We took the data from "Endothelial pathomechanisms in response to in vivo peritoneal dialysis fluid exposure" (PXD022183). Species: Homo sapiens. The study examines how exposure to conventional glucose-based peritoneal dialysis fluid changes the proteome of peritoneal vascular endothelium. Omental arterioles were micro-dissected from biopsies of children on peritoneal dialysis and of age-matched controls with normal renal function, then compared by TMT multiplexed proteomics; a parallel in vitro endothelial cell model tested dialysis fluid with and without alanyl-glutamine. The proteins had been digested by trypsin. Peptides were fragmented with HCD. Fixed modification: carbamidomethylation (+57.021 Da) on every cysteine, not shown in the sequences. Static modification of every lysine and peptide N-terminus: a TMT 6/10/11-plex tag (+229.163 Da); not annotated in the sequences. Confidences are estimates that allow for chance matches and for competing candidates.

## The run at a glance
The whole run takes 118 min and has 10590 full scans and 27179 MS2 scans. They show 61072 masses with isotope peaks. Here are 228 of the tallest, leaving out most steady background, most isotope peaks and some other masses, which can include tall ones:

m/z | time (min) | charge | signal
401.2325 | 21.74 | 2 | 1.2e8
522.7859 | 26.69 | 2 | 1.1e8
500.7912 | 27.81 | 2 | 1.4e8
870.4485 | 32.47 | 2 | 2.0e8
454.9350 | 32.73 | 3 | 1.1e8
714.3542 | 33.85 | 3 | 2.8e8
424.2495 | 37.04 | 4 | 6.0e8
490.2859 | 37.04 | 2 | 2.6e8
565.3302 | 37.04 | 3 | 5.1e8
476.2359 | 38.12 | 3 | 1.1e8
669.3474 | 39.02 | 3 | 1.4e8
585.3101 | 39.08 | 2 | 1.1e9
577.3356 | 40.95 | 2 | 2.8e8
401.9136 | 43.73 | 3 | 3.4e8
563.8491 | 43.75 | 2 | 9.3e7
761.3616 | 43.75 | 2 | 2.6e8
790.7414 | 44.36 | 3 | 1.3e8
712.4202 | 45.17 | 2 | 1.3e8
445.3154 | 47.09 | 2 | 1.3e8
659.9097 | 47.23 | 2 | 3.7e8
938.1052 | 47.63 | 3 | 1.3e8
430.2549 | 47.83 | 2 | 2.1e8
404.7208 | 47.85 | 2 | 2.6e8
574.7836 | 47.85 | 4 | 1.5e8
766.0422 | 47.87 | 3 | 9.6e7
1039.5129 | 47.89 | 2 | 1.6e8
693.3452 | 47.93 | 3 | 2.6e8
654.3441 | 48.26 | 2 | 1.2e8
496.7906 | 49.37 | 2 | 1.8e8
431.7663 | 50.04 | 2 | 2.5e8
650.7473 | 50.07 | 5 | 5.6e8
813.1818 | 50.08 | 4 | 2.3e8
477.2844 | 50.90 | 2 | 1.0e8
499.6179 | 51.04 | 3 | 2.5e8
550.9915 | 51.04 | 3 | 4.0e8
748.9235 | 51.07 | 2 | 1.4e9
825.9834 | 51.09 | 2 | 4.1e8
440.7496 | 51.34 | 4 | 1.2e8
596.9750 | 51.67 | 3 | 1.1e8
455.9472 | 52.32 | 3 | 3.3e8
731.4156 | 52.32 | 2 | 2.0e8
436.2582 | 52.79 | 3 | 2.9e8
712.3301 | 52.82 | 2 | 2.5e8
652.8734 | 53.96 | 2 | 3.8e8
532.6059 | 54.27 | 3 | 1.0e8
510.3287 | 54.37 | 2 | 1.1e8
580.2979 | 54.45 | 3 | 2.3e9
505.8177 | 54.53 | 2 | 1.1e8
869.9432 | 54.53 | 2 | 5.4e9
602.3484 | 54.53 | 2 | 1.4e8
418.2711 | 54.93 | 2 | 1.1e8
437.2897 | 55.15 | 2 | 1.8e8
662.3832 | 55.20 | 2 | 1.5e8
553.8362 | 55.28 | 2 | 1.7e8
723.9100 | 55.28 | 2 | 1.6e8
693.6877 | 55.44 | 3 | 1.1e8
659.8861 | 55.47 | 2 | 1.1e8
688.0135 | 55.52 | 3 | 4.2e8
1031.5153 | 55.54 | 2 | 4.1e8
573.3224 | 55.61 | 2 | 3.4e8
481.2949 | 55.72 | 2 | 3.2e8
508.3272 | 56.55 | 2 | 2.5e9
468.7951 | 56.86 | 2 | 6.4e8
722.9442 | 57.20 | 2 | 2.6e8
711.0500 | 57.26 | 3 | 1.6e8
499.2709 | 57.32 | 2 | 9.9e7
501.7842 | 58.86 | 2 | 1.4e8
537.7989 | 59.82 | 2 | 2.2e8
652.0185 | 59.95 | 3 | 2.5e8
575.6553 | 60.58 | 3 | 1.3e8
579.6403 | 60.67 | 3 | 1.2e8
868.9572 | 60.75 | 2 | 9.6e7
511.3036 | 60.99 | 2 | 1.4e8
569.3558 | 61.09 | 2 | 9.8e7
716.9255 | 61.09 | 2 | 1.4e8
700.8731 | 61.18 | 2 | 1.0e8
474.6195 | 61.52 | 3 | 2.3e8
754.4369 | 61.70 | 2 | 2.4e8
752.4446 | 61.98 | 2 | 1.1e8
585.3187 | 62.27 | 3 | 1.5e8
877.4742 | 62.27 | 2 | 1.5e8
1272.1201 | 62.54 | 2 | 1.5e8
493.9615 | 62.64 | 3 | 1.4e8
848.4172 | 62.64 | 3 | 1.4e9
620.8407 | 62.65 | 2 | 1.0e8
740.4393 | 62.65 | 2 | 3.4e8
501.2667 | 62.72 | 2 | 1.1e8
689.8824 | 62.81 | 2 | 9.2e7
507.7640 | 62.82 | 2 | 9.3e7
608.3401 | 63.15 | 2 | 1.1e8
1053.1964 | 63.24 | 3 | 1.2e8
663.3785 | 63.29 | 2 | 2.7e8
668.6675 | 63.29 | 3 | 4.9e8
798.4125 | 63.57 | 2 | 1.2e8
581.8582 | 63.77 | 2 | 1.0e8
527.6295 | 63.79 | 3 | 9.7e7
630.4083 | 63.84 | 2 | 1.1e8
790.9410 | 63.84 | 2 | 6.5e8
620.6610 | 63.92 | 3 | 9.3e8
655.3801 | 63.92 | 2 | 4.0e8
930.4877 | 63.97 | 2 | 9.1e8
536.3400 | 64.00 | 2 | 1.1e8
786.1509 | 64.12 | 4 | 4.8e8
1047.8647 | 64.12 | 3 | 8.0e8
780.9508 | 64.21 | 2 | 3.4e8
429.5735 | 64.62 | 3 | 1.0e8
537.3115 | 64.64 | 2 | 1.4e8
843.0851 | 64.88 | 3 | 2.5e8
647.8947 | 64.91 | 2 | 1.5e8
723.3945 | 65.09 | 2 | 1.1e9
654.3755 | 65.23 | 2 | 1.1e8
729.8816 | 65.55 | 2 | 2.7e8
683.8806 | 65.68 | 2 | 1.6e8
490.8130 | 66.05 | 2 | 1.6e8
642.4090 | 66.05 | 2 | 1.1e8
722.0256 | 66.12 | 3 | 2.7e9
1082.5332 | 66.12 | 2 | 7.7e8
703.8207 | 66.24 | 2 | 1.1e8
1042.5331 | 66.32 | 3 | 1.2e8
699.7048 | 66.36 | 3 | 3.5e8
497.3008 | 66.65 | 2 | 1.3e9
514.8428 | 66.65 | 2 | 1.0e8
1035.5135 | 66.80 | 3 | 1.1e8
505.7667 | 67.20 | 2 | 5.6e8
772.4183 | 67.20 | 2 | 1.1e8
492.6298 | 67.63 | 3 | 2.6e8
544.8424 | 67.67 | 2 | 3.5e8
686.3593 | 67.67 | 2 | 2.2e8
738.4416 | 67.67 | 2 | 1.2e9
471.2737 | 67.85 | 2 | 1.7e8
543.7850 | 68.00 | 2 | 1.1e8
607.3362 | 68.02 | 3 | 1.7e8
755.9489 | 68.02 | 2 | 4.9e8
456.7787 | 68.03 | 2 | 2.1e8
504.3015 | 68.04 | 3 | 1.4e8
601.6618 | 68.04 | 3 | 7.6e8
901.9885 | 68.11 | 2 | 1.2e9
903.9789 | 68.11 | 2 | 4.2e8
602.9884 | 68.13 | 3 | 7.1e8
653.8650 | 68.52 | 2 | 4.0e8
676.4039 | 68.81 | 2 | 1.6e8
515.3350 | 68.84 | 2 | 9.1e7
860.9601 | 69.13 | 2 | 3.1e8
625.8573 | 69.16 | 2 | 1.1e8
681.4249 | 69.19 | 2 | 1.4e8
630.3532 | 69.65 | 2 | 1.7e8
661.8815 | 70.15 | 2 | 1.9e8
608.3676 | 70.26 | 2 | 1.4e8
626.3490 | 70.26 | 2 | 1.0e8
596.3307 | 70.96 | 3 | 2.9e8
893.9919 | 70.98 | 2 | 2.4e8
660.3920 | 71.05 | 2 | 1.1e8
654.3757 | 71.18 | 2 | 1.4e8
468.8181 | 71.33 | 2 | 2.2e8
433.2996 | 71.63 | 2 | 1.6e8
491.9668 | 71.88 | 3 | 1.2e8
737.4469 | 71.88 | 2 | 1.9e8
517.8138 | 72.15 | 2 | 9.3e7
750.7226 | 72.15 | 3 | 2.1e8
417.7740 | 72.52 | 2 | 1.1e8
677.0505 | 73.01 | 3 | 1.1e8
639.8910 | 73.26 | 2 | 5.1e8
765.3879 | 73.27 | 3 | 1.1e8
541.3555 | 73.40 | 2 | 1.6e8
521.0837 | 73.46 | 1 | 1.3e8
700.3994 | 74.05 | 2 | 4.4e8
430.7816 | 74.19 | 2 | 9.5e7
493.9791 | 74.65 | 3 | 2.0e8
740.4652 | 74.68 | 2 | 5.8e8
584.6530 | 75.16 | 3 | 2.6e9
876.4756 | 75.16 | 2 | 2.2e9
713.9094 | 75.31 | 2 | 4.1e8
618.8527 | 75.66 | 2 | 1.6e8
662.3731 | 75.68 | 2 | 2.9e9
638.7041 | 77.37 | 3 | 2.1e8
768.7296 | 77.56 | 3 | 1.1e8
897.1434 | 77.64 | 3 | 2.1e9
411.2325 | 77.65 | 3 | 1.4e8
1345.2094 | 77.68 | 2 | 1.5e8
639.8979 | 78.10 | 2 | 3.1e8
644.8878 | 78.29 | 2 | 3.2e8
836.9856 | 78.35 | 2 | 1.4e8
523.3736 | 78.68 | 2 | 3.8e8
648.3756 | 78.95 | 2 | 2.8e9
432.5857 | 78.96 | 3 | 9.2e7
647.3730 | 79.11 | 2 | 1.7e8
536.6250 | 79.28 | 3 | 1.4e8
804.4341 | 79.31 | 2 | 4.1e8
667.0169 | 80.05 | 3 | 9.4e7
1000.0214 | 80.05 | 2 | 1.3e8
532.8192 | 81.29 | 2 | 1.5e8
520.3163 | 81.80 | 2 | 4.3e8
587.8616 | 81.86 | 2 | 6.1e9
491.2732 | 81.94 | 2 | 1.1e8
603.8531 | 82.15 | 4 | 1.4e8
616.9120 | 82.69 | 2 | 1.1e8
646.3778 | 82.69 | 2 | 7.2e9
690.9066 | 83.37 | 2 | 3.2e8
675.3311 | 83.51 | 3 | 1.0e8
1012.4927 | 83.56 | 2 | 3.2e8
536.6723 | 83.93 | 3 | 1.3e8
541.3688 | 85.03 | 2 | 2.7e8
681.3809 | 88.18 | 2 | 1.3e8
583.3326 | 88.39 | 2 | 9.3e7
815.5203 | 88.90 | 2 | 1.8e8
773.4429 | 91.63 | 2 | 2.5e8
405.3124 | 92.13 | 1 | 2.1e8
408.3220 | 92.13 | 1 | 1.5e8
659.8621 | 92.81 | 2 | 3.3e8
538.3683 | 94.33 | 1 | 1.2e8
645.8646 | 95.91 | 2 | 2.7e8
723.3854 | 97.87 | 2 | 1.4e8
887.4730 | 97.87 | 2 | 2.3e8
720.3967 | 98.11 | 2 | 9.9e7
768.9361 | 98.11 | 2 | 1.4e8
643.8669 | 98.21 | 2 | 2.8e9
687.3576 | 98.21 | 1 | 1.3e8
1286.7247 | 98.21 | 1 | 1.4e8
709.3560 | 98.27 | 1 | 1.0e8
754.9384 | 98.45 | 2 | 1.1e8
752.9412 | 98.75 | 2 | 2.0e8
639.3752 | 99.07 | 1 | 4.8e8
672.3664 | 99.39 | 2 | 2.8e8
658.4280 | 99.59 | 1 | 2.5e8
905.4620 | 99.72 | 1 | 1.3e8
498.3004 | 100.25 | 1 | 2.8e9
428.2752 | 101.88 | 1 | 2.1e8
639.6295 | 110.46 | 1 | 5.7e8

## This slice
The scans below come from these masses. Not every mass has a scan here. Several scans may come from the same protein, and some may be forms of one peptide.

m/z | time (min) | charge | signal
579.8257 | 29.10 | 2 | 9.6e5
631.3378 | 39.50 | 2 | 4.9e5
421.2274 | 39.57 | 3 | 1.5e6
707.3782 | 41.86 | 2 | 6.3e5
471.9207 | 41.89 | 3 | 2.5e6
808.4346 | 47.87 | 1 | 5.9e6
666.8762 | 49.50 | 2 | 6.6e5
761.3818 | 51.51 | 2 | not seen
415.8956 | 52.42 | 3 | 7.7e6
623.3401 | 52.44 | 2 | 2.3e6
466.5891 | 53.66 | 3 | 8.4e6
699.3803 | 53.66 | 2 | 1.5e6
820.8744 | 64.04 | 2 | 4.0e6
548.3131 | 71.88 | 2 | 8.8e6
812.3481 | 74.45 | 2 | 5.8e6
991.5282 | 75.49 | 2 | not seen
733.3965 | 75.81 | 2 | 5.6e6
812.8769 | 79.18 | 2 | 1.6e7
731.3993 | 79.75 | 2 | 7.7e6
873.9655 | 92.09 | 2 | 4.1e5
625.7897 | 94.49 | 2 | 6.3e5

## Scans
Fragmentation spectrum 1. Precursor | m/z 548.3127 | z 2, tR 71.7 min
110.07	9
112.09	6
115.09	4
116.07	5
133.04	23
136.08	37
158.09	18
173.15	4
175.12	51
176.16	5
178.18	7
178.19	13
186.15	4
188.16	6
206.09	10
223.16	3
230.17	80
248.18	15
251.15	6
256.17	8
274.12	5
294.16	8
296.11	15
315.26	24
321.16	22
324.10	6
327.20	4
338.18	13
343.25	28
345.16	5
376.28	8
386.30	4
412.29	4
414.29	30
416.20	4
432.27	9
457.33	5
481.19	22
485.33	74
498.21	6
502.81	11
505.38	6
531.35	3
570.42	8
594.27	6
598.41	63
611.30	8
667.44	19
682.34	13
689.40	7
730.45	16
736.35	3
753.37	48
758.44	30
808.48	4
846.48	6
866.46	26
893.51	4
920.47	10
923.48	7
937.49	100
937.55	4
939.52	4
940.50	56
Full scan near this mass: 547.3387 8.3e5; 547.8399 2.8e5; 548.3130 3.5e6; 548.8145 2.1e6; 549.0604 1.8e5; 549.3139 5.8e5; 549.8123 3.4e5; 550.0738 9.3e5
Labelled peaks: 175.12 -> y1 +R; 338.18 -> y2 +Y; 498.21 -> y3 +C; 611.30 -> y4 +L; 682.34 -> y5 +A; 753.37 -> y6 +A; 343.25 -> b1 +L; 414.29 -> b2 +A; 485.33 -> b3 +A; 598.41 -> b4 +L; 758.44 -> b5 +C; 158.09 -> y1-NH3; 321.16 -> y2-NH3; 481.19 -> y3-NH3; 594.27 -> y4-NH3; 736.35 -> y6-NH3; 315.26 -> a1; 386.30 -> a2; 457.33 -> a3; 570.42 -> a4; 730.45 -> a5; 256.17 -> AAL internal; 274.12 -> LC internal; 296.11 -> CY-CO internal; 324.10 -> CY internal; 345.16 -> ALC internal; 416.20 -> AALC internal; 112.09 -> imm. R-NH3; 133.04 -> imm. C(cam); 136.08 -> imm. Y; 230.17 -> tag ion
Rank 1: LAALCYR [very strong]
Source protein: Probable D-lactate dehydrogenase, mitochondrial (LDHD, Q86WU2) (or a close relative)

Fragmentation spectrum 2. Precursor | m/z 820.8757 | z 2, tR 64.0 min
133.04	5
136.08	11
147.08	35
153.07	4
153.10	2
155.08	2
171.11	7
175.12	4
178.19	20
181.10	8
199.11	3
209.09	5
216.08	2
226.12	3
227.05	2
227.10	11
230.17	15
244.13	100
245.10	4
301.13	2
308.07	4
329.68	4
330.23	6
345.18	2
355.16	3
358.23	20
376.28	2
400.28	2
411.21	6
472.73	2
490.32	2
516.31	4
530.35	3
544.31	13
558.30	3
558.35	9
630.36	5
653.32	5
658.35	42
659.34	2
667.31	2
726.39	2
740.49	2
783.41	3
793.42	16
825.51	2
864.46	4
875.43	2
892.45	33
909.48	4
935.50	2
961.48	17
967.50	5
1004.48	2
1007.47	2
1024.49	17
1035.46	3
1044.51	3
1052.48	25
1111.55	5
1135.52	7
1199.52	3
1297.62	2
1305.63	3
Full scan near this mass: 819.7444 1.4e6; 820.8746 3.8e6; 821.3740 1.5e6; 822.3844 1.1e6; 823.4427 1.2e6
Labelled peaks: 147.08 -> y1 +Q; 244.13 -> y2 +P; 345.18 -> y3 +T; 358.23 -> b1 +Q; 544.31 -> b2 +W; 658.35 -> b3 +N; 892.45 -> b5 +YA; 1052.48 -> b6 +C; 1199.52 -> b7 +M[+15.9949]; 226.12 -> y2-H2O; 227.10 -> y2-NH3; 875.43 -> b5-NH3; 1035.46 -> b6-NH3; 1135.52 -> b7-CH4SO; 330.23 -> a1; 516.31 -> a2; 630.36 -> a3; 864.46 -> a5; 1024.49 -> a6; 171.11 -> PT-CO internal; 181.10 -> PT-H2O internal; 199.11 -> PT internal; 245.10 -> M[+15.9949]P internal; 301.13 -> WN internal; 308.07 -> CM[+15.9949] internal; 133.04 -> imm. C(cam); 136.08 -> imm. Y; 230.17 -> tag ion
Rank 1: QWNYACM[+15.9949]PTPQ [very strong]
Source protein: Dermatopontin (DPT, Q07507)

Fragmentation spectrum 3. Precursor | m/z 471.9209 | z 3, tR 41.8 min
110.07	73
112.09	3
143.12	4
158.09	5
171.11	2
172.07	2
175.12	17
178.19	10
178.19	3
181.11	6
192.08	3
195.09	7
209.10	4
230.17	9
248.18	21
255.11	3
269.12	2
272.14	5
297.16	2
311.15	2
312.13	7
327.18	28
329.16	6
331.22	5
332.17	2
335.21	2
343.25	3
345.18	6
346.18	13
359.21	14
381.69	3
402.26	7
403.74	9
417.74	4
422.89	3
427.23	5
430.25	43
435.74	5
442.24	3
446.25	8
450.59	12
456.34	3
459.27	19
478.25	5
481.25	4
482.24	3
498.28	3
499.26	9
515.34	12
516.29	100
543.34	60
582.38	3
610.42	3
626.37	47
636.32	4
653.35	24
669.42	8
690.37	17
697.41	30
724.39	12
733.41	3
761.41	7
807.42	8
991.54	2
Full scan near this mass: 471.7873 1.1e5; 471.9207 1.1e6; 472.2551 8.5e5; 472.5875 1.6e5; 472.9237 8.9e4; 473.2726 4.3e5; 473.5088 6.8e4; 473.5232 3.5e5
Labelled peaks: 175.12 -> y1 +R; 346.18 -> y3 +GN; 459.27 -> y4 +L; 516.29 -> y5 +G; 653.35 -> y6 +H; 327.18 -> y6 2+; 724.39 -> y7 +A; 359.21 -> b1 +E; 430.25 -> b2 +A; 543.34 -> b3 +L; 690.37 -> b4 +M[+15.9949]; 761.41 -> b5 +A; 478.25 -> b7 2+ +HG; 158.09 -> y1-NH3; 272.14 -> y2-NH3; 329.16 -> y3-NH3; 442.24 -> y4-NH3; 499.26 -> y5-NH3; 636.32 -> y6-NH3; 807.42 -> y8-CH4SO; 991.54 -> y10-CH4SO; 626.37 -> b4-CH4SO; 697.41 -> b5-CH4SO; 331.22 -> a1; 402.26 -> a2; 515.34 -> a3; 733.41 -> a5; 450.59 -> parent-CH4SO 3+; 143.12 -> GL-CO internal; 171.11 -> GL internal; 172.07 -> GN internal; 181.11 -> AH-CO internal; 195.09 -> HG internal; 209.10 -> AH internal; 110.07 -> imm. H; 112.09 -> imm. R-NH3; 230.17 -> tag ion
Rank 1: EALM[+15.9949]AHGLGNR [very strong]
Source protein: Delta-aminolevulinic acid dehydratase (ALAD, P13716)

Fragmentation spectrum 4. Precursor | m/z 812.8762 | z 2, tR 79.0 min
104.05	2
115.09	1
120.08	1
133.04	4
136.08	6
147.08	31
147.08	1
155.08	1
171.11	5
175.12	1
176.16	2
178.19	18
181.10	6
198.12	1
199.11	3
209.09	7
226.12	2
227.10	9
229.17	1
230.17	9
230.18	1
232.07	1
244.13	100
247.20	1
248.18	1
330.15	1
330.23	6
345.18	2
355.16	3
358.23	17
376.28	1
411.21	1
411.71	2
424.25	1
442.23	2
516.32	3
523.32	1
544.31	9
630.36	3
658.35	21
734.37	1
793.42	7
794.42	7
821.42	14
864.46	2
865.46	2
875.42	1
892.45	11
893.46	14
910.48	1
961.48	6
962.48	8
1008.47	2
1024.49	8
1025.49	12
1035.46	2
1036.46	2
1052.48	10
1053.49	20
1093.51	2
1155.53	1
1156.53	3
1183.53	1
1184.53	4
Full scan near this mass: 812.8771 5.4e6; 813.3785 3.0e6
Against scan 2, the neutral mass is about 16.00 Da lighter. The peaks in common include that scan's b1, b2, b3, b5, b6, y1, y2 and y3. Moved by the same mass: that scan's b7 to 1183.53.
Labelled peaks: 147.08 -> y1 +Q; 244.13 -> y2 +P; 345.18 -> y3 +T; 442.23 -> y4 +P; 358.23 -> b1 +Q; 544.31 -> b2 +W; 658.35 -> b3 +N; 821.42 -> b4 +Y; 892.45 -> b5 +A; 1052.48 -> b6 +C; 1183.53 -> b7 +M; 226.12 -> y2-H2O; 227.10 -> y2-NH3; 875.42 -> b5-NH3; 1035.46 -> b6-NH3; 330.23 -> a1; 516.32 -> a2; 630.36 -> a3; 793.42 -> a4; 864.46 -> a5; 1024.49 -> a6; 1155.53 -> a7; 171.11 -> PT-CO internal; 181.10 -> PT-H2O internal; 199.11 -> PT internal; 232.07 -> AC internal; 330.15 -> MPT internal; 104.05 -> imm. M; 133.04 -> imm. C(cam); 136.08 -> imm. Y; 230.17 -> tag ion; 1036.46 -> b6-NH3 M+1
Rank 1: QWNYACMPTPQ [very strong]
Source protein: Dermatopontin (DPT, Q07507)

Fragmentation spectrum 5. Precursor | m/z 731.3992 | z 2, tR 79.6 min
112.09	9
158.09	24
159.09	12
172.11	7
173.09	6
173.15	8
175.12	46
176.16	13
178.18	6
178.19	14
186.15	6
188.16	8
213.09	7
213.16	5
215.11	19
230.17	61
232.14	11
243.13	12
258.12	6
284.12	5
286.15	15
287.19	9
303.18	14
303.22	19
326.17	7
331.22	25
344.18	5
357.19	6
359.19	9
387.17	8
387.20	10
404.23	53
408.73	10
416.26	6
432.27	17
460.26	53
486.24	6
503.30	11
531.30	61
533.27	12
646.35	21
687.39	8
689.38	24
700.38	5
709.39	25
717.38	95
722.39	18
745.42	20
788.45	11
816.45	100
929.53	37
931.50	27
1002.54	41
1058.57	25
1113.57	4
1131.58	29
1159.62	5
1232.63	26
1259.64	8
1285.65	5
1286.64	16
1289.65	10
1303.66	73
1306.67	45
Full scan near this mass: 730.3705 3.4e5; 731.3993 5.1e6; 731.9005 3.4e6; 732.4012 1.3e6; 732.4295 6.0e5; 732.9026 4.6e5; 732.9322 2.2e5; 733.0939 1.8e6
Labelled peaks: 175.12 -> y1 +R; 232.14 -> y2 +G; 303.18 -> y3 +A; 404.23 -> y4 +T; 533.27 -> y5 +E; 646.35 -> y6 +L; 745.42 -> y7 +V; 931.50 -> y8 +W; 1002.54 -> y9 +A; 1131.58 -> y10 +E; 331.22 -> b1 +T; 460.26 -> b2 +E; 531.30 -> b3 +A; 717.38 -> b4 +W; 816.45 -> b5 +V; 929.53 -> b6 +L; 1058.57 -> b7 +E; 1159.62 -> b8 +T; 158.09 -> y1-NH3; 215.11 -> y2-NH3; 286.15 -> y3-NH3; 387.20 -> y4-NH3; 1113.57 -> y10-H2O; 303.22 -> a1; 432.27 -> a2; 503.30 -> a3; 689.38 -> a4; 788.45 -> a5; 722.39 -> parent-H2O 2+; 173.09 -> TA internal; 213.16 -> VL internal; 243.13 -> LE internal; 258.12 -> AW internal; 326.17 -> LET-H2O internal; 344.18 -> LET internal; 357.19 -> AWV internal; 387.17 -> EAW internal; 486.24 -> EAWV internal; 112.09 -> imm. R-NH3; 159.09 -> imm. W; 230.17 -> tag ion
Rank 1: TEAWVLETAGR [very strong]
Source protein: Secernin-2 (SCRN2, Q96FV2)

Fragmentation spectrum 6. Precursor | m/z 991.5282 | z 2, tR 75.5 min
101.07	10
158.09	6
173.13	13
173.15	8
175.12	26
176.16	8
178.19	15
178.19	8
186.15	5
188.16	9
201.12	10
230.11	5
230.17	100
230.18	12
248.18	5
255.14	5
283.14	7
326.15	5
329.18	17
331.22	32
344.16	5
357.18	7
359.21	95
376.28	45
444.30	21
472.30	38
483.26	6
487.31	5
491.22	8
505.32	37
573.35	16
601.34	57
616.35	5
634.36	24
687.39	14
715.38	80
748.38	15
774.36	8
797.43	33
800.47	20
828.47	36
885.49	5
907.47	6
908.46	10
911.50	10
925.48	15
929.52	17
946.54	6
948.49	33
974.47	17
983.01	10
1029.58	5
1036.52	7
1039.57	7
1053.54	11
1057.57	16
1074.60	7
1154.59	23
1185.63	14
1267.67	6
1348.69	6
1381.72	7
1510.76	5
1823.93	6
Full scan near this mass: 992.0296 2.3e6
Labelled peaks: 376.28 -> y1 +K; 505.32 -> y2 +E; 634.36 -> y3 +E; 797.43 -> y4 +Y; 925.48 -> y5 +Q; 1053.54 -> y6 +Q; 1154.59 -> y7 +T; 1267.67 -> y8 +L; 1381.72 -> y9 +N; 1510.76 -> y10 +E; 359.21 -> b1 +E; 472.30 -> b2 +I; 601.34 -> b3 +E; 715.38 -> b4 +N; 828.47 -> b5 +L; 929.52 -> b6 +T; 1057.57 -> b7 +Q; 1185.63 -> b8 +Q; 1348.69 -> b9 +Y; 487.31 -> y2-H2O; 616.35 -> y3-H2O; 907.47 -> y5-H2O; 908.46 -> y5-NH3; 1036.52 -> y6-NH3; 911.50 -> b6-H2O; 1039.57 -> b7-H2O; 331.22 -> a1; 444.30 -> a2; 573.35 -> a3; 687.39 -> a4; 800.47 -> a5; 1029.58 -> a7; 983.01 -> parent-NH3 2+; 230.11 -> TQ internal; 329.18 -> NLT internal; 357.18 -> IEN internal; 101.07 -> imm. Q; 230.17 -> tag ion
Rank 1: EIENLTQQYEEK [very strong]
Source protein: Myosin-11 (MYH11, P35749)

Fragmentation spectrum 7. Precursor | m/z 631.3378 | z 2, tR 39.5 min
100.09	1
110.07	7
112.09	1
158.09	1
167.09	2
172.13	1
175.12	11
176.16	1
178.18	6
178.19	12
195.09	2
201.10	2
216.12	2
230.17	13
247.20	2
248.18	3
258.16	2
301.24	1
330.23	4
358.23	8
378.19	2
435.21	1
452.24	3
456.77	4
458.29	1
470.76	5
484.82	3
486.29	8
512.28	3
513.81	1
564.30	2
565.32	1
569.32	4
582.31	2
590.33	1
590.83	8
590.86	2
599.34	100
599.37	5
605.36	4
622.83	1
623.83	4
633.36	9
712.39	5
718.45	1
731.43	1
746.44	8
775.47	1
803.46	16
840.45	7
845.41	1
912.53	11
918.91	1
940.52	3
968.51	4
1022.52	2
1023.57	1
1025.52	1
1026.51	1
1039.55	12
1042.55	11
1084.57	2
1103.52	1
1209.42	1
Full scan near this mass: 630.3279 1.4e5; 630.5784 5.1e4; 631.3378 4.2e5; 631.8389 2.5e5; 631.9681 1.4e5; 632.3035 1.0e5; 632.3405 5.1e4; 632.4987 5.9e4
Labelled peaks: 175.12 -> y1 +R; 358.23 -> b1 +Q; 486.29 -> b2 +Q; 633.36 -> b3 +F; 746.44 -> b4 +L; 803.46 -> b5 +G; 940.52 -> b6 +H; 470.76 -> b6 2+; 158.09 -> y1-NH3; 258.16 -> y2-CH4SO; 452.24 -> y4-CH4SO; 565.32 -> y5-CH4SO; 712.39 -> y6-CH4SO; 840.45 -> y7-CH4SO; 330.23 -> a1; 458.29 -> a2; 605.36 -> a3; 718.45 -> a4; 775.47 -> a5; 912.53 -> a6; 599.34 -> parent-CH4SO 2+; 622.83 -> parent-NH3 2+; 110.07 -> imm. H; 112.09 -> imm. R-NH3; 230.17 -> tag ion
Rank 1: QQFLGHM[+15.9949]R [very strong]
Source protein: Aspartyl/asparaginyl beta-hydroxylase (ASPH, Q12797)

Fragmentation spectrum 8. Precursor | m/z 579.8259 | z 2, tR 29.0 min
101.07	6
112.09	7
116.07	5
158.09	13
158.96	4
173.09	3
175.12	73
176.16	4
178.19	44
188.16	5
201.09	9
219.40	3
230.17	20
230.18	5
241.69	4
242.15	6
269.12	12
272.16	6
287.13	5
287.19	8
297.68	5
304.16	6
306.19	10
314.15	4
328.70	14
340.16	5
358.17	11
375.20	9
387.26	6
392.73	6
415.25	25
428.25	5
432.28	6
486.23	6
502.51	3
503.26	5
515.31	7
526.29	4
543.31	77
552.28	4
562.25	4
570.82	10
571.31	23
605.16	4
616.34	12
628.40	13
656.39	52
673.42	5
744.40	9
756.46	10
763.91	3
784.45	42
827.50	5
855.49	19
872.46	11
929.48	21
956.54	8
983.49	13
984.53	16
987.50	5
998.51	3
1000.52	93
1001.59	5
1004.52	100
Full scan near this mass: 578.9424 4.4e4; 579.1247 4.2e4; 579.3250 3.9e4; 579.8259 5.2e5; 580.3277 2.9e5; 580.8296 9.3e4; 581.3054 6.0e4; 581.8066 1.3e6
Labelled peaks: 175.12 -> y1 +R; 304.16 -> y2 +E; 375.20 -> y3 +A; 503.26 -> y4 +Q; 616.34 -> y5 +L; 744.40 -> y6 +Q; 872.46 -> y7 +Q; 287.19 -> b1 +G; 415.25 -> b2 +Q; 543.31 -> b3 +Q; 656.39 -> b4 +L; 784.45 -> b5 +Q; 855.49 -> b6 +A; 984.53 -> b7 +E; 158.09 -> y1-NH3; 287.13 -> y2-NH3; 358.17 -> y3-NH3; 486.23 -> y4-NH3; 526.29 -> b3-NH3; 387.26 -> a2; 515.31 -> a3; 628.40 -> a4; 756.46 -> a5; 827.50 -> a6; 956.54 -> a7; 570.82 -> parent-H2O 2+; 571.31 -> parent-NH3 2+; 173.09 -> AE-CO internal; 201.09 -> AE internal; 242.15 -> QL internal; 101.07 -> imm. Q; 112.09 -> imm. R-NH3; 230.17 -> tag ion
Rank 1: GQQLQAER [very strong]
Source protein: Myosin-11 (MYH11, P35749)

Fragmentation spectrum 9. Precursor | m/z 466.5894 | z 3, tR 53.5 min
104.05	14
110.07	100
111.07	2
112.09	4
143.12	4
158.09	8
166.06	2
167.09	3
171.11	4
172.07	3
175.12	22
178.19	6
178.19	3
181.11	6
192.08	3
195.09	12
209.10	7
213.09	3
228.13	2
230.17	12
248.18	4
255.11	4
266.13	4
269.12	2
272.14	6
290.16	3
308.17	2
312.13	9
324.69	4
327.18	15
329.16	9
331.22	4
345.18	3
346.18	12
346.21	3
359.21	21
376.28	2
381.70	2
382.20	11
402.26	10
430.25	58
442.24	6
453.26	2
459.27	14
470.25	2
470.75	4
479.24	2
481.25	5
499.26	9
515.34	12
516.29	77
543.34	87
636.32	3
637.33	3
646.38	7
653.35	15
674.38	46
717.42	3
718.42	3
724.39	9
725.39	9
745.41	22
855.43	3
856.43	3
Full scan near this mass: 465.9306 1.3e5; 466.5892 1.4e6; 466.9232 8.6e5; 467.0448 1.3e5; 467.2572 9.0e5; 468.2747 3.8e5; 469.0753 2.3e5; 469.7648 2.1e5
Relative to scan 3, the neutral mass is about 15.99 Da lighter. Recurring here: scan 3's b3, y1, y3, y4, y5, y6, y6 2+ and y7. Moved by the same mass, divided by the ion's charge: that scan's b4 to 674.38, b5 to 745.41, b7 2+ to 470.25.
Labelled peaks: 175.12 -> y1 +R; 346.18 -> y3 +GN; 459.27 -> y4 +L; 516.29 -> y5 +G; 653.35 -> y6 +H; 327.18 -> y6 2+; 724.39 -> y7 +A; 855.43 -> y8 +M; 359.21 -> b1 +E; 430.25 -> b2 +A; 543.34 -> b3 +L; 674.38 -> b4 +M; 745.41 -> b5 +A; 470.25 -> b7 2+ +HG; 158.09 -> y1-NH3; 272.14 -> y2-NH3; 329.16 -> y3-NH3; 442.24 -> y4-NH3; 499.26 -> y5-NH3; 636.32 -> y6-NH3; 331.22 -> a1; 402.26 -> a2; 515.34 -> a3; 646.38 -> a4; 717.42 -> a5; 143.12 -> GL-CO internal; 167.09 -> HG-CO internal; 171.11 -> GL internal; 172.07 -> GN internal; 181.11 -> AH-CO internal; 195.09 -> HG internal; 209.10 -> AH internal; 228.13 -> GLG internal; 266.13 -> AHG internal; 308.17 -> HGL internal; 104.05 -> imm. M; 110.07 -> imm. H; 112.09 -> imm. R-NH3; 230.17 -> tag ion
Rank 1: EALMAHGLGNR [very strong]
Source protein: Delta-aminolevulinic acid dehydratase (ALAD, P13716)

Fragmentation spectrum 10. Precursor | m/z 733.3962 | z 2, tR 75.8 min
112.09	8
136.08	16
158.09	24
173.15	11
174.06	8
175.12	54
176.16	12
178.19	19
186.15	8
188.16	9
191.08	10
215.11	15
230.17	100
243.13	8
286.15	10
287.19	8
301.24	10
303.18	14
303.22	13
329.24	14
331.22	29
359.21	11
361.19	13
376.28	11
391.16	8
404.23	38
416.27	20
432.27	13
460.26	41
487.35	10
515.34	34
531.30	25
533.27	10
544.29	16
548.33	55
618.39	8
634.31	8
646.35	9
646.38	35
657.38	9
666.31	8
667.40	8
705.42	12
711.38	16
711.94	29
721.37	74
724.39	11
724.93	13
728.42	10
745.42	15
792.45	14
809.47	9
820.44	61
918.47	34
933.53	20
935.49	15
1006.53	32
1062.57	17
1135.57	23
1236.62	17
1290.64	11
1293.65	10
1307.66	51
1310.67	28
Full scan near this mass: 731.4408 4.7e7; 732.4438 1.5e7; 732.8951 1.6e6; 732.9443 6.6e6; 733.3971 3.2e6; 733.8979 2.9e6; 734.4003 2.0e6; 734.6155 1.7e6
Relative to scan 5, this peptide measures about 3.99 Da heavier. The peaks in common include that scan's b2, b3, y1, y3, y4, y5, y6 and y7. Shifted by that mass: scan 5's b4 to 721.37, b5 to 820.44, b6 to 933.53, b7 to 1062.57, y8 to 935.49.
Labelled peaks: 175.12 -> y1 +R; 303.18 -> y3 +AG; 404.23 -> y4 +T; 533.27 -> y5 +E; 646.35 -> y6 +L; 745.42 -> y7 +V; 935.49 -> y8 +W[+3.9949]; 1006.53 -> y9 +A; 1135.57 -> y10 +E; 331.22 -> b1 +T; 460.26 -> b2 +E; 531.30 -> b3 +A; 721.37 -> b4 +W[+3.9949]; 820.44 -> b5 +V; 933.53 -> b6 +L; 1062.57 -> b7 +E; 158.09 -> y1-NH3; 215.11 -> y2-NH3; 286.15 -> y3-NH3; 918.47 -> y8-NH3; 303.22 -> a1; 432.27 -> a2; 792.45 -> a5; 724.39 -> parent-H2O 2+; 243.13 -> LE internal; 361.19 -> AW[+3.9949]V internal; 391.16 -> EAW[+3.9949] internal; 112.09 -> imm. R-NH3; 230.17 -> tag ion
Rank 1: TEAW[+3.9949]VLETAGR [strong]
Source protein: Secernin-2 (SCRN2, Q96FV2)

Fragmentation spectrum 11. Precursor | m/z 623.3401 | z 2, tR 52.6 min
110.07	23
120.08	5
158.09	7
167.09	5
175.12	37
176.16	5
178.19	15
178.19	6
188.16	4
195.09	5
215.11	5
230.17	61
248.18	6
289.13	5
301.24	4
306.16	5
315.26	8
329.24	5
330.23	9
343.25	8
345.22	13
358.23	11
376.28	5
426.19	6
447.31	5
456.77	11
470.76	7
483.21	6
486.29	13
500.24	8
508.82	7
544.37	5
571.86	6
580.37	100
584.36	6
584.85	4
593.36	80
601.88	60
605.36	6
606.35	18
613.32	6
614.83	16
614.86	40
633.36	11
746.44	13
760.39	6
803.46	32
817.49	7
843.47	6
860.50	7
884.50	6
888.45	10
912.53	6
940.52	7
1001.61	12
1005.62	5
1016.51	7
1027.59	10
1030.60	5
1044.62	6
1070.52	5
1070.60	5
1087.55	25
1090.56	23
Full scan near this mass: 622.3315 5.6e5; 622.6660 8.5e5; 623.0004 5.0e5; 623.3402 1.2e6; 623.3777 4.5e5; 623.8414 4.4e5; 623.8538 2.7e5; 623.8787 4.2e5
Against scan 7, this peptide measures about 16.00 Da lighter. The peaks in common include that scan's b1, b2, b3, b4, b5, b6, b6 2+ and y1.
Labelled peaks: 175.12 -> y1 +R; 306.16 -> y2 +M; 500.24 -> y4 +GH; 613.32 -> y5 +L; 760.39 -> y6 +F; 888.45 -> y7 +Q; 358.23 -> b1 +Q; 486.29 -> b2 +Q; 633.36 -> b3 +F; 746.44 -> b4 +L; 803.46 -> b5 +G; 940.52 -> b6 +H; 470.76 -> b6 2+; 158.09 -> y1-NH3; 289.13 -> y2-NH3; 426.19 -> y3-NH3; 483.21 -> y4-NH3; 330.23 -> a1; 605.36 -> a3; 912.53 -> a6; 614.83 -> parent-NH3 2+; 110.07 -> imm. H; 120.08 -> imm. F; 230.17 -> tag ion
Rank 1: QQFLGHMR [very strong]
Source protein: Aspartyl/asparaginyl beta-hydroxylase (ASPH, Q12797)

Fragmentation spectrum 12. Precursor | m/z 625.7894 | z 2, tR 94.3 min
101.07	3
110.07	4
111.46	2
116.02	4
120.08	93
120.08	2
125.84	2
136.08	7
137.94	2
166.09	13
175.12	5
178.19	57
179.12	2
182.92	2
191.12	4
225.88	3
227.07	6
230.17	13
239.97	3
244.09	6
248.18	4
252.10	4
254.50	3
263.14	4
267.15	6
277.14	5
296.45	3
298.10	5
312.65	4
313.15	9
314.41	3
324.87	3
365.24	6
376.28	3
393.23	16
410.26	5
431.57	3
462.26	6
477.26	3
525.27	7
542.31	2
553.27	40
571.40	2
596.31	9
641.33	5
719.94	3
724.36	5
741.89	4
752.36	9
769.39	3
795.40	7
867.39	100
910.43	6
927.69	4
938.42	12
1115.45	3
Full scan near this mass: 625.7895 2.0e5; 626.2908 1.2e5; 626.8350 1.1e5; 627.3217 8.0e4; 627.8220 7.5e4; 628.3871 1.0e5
Labelled peaks: 166.09 -> y1 +F; 313.15 -> y2 +F; 393.23 -> b1 +Y; 553.27 -> b2 +C; 752.36 -> b4 +AQ; 867.39 -> b5 +D; 938.42 -> b6 +A; 365.24 -> a1; 525.27 -> a2; 596.31 -> a3; 724.36 -> a4; 910.43 -> a6; 244.09 -> QD internal; 101.07 -> imm. Q; 120.08 -> imm. F; 136.08 -> imm. Y; 230.17 -> tag ion
Rank 1: YCAQDAFF [very strong]
Source protein: Delta(3,5)-Delta(2,4)-dienoyl-CoA isomerase, mitochondrial (ECH1, Q13011)

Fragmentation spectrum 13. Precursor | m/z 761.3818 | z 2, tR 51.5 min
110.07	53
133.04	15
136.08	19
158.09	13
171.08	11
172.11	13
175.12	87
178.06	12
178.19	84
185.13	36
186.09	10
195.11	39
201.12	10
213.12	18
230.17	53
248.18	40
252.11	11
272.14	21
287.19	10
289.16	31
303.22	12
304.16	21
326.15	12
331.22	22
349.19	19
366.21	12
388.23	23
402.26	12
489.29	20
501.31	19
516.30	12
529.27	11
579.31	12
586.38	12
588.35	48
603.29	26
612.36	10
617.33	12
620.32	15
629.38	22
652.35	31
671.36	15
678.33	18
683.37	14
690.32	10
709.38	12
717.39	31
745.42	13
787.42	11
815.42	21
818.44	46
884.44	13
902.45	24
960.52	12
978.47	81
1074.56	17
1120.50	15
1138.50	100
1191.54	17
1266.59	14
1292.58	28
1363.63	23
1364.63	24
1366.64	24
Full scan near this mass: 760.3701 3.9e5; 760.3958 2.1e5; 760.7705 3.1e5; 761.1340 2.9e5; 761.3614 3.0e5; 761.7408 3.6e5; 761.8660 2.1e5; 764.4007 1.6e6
Labelled peaks: 175.12 -> y1 +R; 620.32 -> y5; 1120.50 -> y9; 1191.54 -> y10 +A; 331.22 -> b1 +T; 402.26 -> b2 +A; 489.29 -> b3 +S; 652.35 -> b4 +Y; 815.42 -> b5 +Y; 902.45 -> b6 +S; 158.09 -> y1-NH3; 603.29 -> y5-NH3; 690.32 -> y6-NH3; 884.44 -> b6-H2O; 303.22 -> a1; 787.42 -> a5; 136.08 -> imm. Y; 230.17 -> tag ion
Rank 1: TASYYSPYGQR [very strong]
Source protein: Intelectin-1 (ITLN1, Q8WWA0) (or a close relative)

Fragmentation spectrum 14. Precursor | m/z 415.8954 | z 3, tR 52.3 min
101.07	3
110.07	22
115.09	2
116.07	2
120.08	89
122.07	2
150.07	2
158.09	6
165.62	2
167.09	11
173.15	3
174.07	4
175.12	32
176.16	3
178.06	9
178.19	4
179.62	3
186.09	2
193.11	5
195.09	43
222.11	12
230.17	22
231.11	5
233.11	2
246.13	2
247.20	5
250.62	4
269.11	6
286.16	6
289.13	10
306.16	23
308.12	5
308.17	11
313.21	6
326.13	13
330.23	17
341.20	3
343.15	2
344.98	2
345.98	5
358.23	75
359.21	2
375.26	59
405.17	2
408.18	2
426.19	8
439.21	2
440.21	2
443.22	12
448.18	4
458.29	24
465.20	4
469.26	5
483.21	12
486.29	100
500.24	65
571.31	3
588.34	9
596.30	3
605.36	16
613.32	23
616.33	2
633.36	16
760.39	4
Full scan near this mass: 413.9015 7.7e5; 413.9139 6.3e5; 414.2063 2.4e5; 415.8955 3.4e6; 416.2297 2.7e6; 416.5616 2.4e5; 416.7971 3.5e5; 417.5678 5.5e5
Same neutral mass as scan 11, in a different charge state and at about the same time. Recurring here: scan 11's b1, b2, b3, y1, y2, y4, y5 and y6.
Labelled peaks: 175.12 -> y1 +R; 306.16 -> y2 +M; 443.22 -> y3 +H; 222.11 -> y3 2+; 500.24 -> y4 +G; 250.62 -> y4 2+; 613.32 -> y5 +L; 760.39 -> y6 +F; 358.23 -> b1 +Q; 486.29 -> b2 +Q; 633.36 -> b3 +F; 158.09 -> y1-NH3; 289.13 -> y2-NH3; 426.19 -> y3-NH3; 483.21 -> y4-NH3; 596.30 -> y5-NH3; 469.26 -> b2-NH3; 616.33 -> b3-NH3; 330.23 -> a1; 458.29 -> a2; 605.36 -> a3; 167.09 -> GH-CO internal; 195.09 -> GH internal; 269.11 -> HM internal; 308.17 -> LGH internal; 326.13 -> GHM internal; 439.21 -> LGHM internal; 101.07 -> imm. Q; 110.07 -> imm. H; 120.08 -> imm. F; 230.17 -> tag ion
Rank 1: QQFLGHMR [very strong]
Source protein: Aspartyl/asparaginyl beta-hydroxylase (ASPH, Q12797)

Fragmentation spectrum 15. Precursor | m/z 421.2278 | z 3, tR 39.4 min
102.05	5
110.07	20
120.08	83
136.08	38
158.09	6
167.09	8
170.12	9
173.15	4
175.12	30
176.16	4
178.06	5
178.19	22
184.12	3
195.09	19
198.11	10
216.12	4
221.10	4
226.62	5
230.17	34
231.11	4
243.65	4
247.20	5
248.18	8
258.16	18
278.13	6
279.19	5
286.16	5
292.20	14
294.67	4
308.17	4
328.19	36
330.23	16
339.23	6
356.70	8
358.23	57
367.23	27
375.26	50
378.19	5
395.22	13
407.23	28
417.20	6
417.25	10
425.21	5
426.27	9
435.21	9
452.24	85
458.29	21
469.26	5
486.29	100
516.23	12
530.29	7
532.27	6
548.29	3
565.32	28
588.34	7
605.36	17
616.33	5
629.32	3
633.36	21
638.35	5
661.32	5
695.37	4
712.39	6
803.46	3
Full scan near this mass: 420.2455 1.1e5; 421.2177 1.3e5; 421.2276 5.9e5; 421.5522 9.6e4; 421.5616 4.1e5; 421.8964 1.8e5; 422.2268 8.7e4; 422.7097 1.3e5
Same neutral mass as scan 7, in a different charge state and at about the same time. Shared peaks include that scan's b1, b2, b3, b5 and y1.
Labelled peaks: 175.12 -> y1 +R; 516.23 -> y4 +GHM[+15.9949]; 629.32 -> y5 +L; 358.23 -> b1 +Q; 486.29 -> b2 +Q; 633.36 -> b3 +F; 803.46 -> b5 +LG; 158.09 -> y1-NH3; 258.16 -> y2-CH4SO; 395.22 -> y3-CH4SO; 452.24 -> y4-CH4SO; 565.32 -> y5-CH4SO; 712.39 -> y6-CH4SO; 469.26 -> b2-NH3; 616.33 -> b3-NH3; 330.23 -> a1; 458.29 -> a2; 605.36 -> a3; 308.17 -> LGH internal; 110.07 -> imm. H; 120.08 -> imm. F; 230.17 -> tag ion
Rank 1: QQFLGHM[+15.9949]R [very strong]
Source protein: Aspartyl/asparaginyl beta-hydroxylase (ASPH, Q12797)

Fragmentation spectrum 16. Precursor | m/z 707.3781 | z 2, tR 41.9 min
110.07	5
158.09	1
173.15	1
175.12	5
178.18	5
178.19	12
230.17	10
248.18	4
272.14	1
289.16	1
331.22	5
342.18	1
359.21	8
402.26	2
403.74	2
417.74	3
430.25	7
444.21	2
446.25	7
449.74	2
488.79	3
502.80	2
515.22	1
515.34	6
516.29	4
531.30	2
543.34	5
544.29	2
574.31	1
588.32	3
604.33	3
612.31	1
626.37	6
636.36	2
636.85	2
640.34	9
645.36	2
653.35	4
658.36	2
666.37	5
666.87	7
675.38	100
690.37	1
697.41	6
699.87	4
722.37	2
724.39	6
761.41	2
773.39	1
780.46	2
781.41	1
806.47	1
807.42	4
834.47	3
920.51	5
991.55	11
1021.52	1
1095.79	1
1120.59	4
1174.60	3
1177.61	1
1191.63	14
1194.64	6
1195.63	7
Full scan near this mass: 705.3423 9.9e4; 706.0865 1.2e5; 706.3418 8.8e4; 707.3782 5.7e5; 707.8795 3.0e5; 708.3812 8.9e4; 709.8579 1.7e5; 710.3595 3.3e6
Same neutral mass as scan 3, in a different charge state and at about the same time. The peaks in common include scan 3's b2, b3, b4, b5, y1, y5, y6 and y7.
Labelled peaks: 175.12 -> y1 +R; 289.16 -> y2 +N; 516.29 -> y5 +GLG; 653.35 -> y6 +H; 724.39 -> y7 +A; 359.21 -> b1 +E; 430.25 -> b2 +A; 543.34 -> b3 +L; 690.37 -> b4 +M[+15.9949]; 761.41 -> b5 +A; 449.74 -> b6 2+ +H; 158.09 -> y1-NH3; 272.14 -> y2-NH3; 807.42 -> y8-CH4SO; 920.51 -> y9-CH4SO; 991.55 -> y10-CH4SO; 626.37 -> b4-CH4SO; 697.41 -> b5-CH4SO; 834.47 -> b6-CH4SO; 331.22 -> a1; 402.26 -> a2; 515.34 -> a3; 675.38 -> parent-CH4SO 2+; 110.07 -> imm. H; 230.17 -> tag ion
Rank 1: EALM[+15.9949]AHGLGNR [very strong]
Source protein: Delta-aminolevulinic acid dehydratase (ALAD, P13716)

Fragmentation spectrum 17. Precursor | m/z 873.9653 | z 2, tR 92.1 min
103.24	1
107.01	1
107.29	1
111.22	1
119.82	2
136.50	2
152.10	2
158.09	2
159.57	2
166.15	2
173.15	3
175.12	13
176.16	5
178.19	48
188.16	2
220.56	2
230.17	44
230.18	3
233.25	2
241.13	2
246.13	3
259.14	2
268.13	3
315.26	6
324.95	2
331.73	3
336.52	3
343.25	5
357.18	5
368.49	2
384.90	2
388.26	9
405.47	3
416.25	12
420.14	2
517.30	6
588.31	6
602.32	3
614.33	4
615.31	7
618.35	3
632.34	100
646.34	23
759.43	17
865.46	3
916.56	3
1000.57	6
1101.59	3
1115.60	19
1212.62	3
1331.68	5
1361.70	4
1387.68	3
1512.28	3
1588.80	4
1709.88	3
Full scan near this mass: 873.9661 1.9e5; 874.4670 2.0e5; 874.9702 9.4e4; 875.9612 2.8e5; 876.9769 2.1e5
Labelled peaks: 175.12 -> y1 +R; 632.34 -> y6; 1101.59 -> y10; 1331.68 -> y12 +TE; 416.25 -> b1 +W; 517.30 -> b2 +T; 646.34 -> b3 +E; 759.43 -> b4 +L; 1000.57 -> b6 +LQ; 1115.60 -> b7 +D; 158.09 -> y1-NH3; 259.14 -> y2-NH3; 614.33 -> y6-H2O; 615.31 -> y6-NH3; 1212.62 -> y11-H2O; 388.26 -> a1; 618.35 -> a3; 357.18 -> LQD internal; 230.17 -> tag ion
Rank 1: WTELLQDPSTATR [very strong]
Source protein: Syntaxin-6 (STX6, O43752)

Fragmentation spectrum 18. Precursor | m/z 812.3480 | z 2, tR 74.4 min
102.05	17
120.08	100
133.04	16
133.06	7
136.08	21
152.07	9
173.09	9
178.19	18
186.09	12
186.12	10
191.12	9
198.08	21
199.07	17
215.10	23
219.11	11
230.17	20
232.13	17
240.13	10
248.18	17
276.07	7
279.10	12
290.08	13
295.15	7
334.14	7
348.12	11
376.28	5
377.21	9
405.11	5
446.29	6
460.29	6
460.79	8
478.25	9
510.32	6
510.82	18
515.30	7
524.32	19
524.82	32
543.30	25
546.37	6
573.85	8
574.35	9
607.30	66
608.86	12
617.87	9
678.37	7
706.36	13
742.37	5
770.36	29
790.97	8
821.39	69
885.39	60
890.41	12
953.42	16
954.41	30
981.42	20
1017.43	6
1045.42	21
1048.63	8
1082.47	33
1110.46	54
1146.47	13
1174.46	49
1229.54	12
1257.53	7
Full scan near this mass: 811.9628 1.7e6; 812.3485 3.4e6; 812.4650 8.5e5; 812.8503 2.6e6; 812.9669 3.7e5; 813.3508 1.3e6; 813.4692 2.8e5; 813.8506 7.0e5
Labelled peaks: 232.13 -> y2 +NV; 377.21 -> b1 +M[+15.9949]; 478.25 -> b2 +T; 607.30 -> b3 +E; 770.36 -> b4 +Y; 885.39 -> b5 +D; 1045.42 -> b6 +C; 1174.46 -> b7 +E; 215.10 -> y2-NH3; 543.30 -> b3-CH4SO; 706.36 -> b4-CH4SO; 821.39 -> b5-CH4SO; 981.42 -> b6-CH4SO; 1110.46 -> b7-CH4SO; 1257.53 -> b8-CH4SO; 742.37 -> a4; 1017.43 -> a6; 1146.47 -> a7; 405.11 -> DCE internal; 102.05 -> imm. E; 120.08 -> imm. F; 133.04 -> imm. C(cam); 136.08 -> imm. Y; 230.17 -> tag ion
Rank 1: M[+15.9949]TEYDCEFANV [very strong]
Source protein: Dermatopontin (DPT, Q07507)

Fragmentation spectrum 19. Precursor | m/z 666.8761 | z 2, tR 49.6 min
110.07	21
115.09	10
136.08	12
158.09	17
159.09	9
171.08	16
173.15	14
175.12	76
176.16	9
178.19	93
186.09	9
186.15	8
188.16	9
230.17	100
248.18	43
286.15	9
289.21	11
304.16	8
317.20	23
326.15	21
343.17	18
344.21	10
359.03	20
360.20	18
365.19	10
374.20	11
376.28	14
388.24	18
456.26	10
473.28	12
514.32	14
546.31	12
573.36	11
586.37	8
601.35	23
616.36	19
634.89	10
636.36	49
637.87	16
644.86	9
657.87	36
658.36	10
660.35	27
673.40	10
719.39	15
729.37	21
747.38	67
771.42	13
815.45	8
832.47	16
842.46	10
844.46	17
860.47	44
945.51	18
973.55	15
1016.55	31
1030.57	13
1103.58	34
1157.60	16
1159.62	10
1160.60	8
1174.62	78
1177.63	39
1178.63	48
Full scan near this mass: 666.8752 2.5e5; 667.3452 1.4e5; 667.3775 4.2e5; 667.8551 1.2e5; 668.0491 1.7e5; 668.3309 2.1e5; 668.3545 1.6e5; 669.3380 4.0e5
Labelled peaks: 175.12 -> y1 +R; 360.20 -> y3 +GQ; 473.28 -> y4 +L; 586.37 -> y5 +I; 673.40 -> y6 +S; 844.46 -> y8 +GN; 945.51 -> y9 +T; 1016.55 -> y10 +A; 317.20 -> b1 +S; 388.24 -> b2 +A; 546.31 -> b4 +TG; 660.35 -> b5 +N; 747.38 -> b6 +S; 860.47 -> b7 +I; 973.55 -> b8 +L; 1030.57 -> b9 +G; 158.09 -> y1-NH3; 286.15 -> y2-NH3; 343.17 -> y3-NH3; 456.26 -> y4-NH3; 729.37 -> b6-H2O; 842.46 -> b7-H2O; 289.21 -> a1; 719.39 -> a6; 832.47 -> a7; 657.87 -> parent-H2O 2+; 658.36 -> parent-NH3 2+; 230.17 -> tag ion
Rank 1: SATGNSILGQR [very strong]
Source protein: GTPase IMAP family member 1 (GIMAP1, Q8WWP7)

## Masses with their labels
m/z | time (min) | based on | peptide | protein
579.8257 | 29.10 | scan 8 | GQQLQAER | MYH11
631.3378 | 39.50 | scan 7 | QQFLGHM[+15.9949]R | ASPH
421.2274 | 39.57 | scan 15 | QQFLGHM[+15.9949]R | ASPH
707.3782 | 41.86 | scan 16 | EALM[+15.9949]AHGLGNR | ALAD
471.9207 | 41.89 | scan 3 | EALM[+15.9949]AHGLGNR | ALAD
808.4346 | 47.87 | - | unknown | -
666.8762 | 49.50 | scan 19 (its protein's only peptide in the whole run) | SATGNSILGQR | GIMAP1 (rests on one peptide)
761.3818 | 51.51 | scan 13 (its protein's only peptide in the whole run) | TASYYSPYGQR | ITLN1 (or a close relative) (rests on one peptide)
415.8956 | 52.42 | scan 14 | QQFLGHMR | ASPH
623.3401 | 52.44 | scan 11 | QQFLGHMR | ASPH
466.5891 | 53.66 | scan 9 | EALMAHGLGNR | ALAD
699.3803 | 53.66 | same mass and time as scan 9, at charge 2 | EALMAHGLGNR | ALAD
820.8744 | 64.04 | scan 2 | QWNYACM[+15.9949]PTPQ | DPT
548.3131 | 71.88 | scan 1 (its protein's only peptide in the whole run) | LAALCYR | LDHD (or a close relative) (rests on one peptide)
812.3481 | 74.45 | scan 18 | M[+15.9949]TEYDCEFANV | DPT
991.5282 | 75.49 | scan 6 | EIENLTQQYEEK | MYH11
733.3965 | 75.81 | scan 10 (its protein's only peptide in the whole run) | TEAW[+3.9949]VLETAGR | SCRN2 (rests on one peptide)
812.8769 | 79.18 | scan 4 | QWNYACMPTPQ | DPT
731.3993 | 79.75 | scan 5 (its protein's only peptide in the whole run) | TEAWVLETAGR | SCRN2 (rests on one peptide)
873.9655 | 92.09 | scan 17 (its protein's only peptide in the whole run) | WTELLQDPSTATR | STX6 (rests on one peptide)
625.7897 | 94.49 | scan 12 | YCAQDAFF | ECH1

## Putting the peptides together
- Scans 2, 4 and 18: 2 peptides of Dermatopontin (DPT, Q07507). These scans cover residues 72-82 and 191-201 of its 201 residues.
- Scans 6 and 8: 2 peptides of Myosin-11 (MYH11, P35749). These scans cover residues 938-945 and 1400-1411 of its 1972 residues.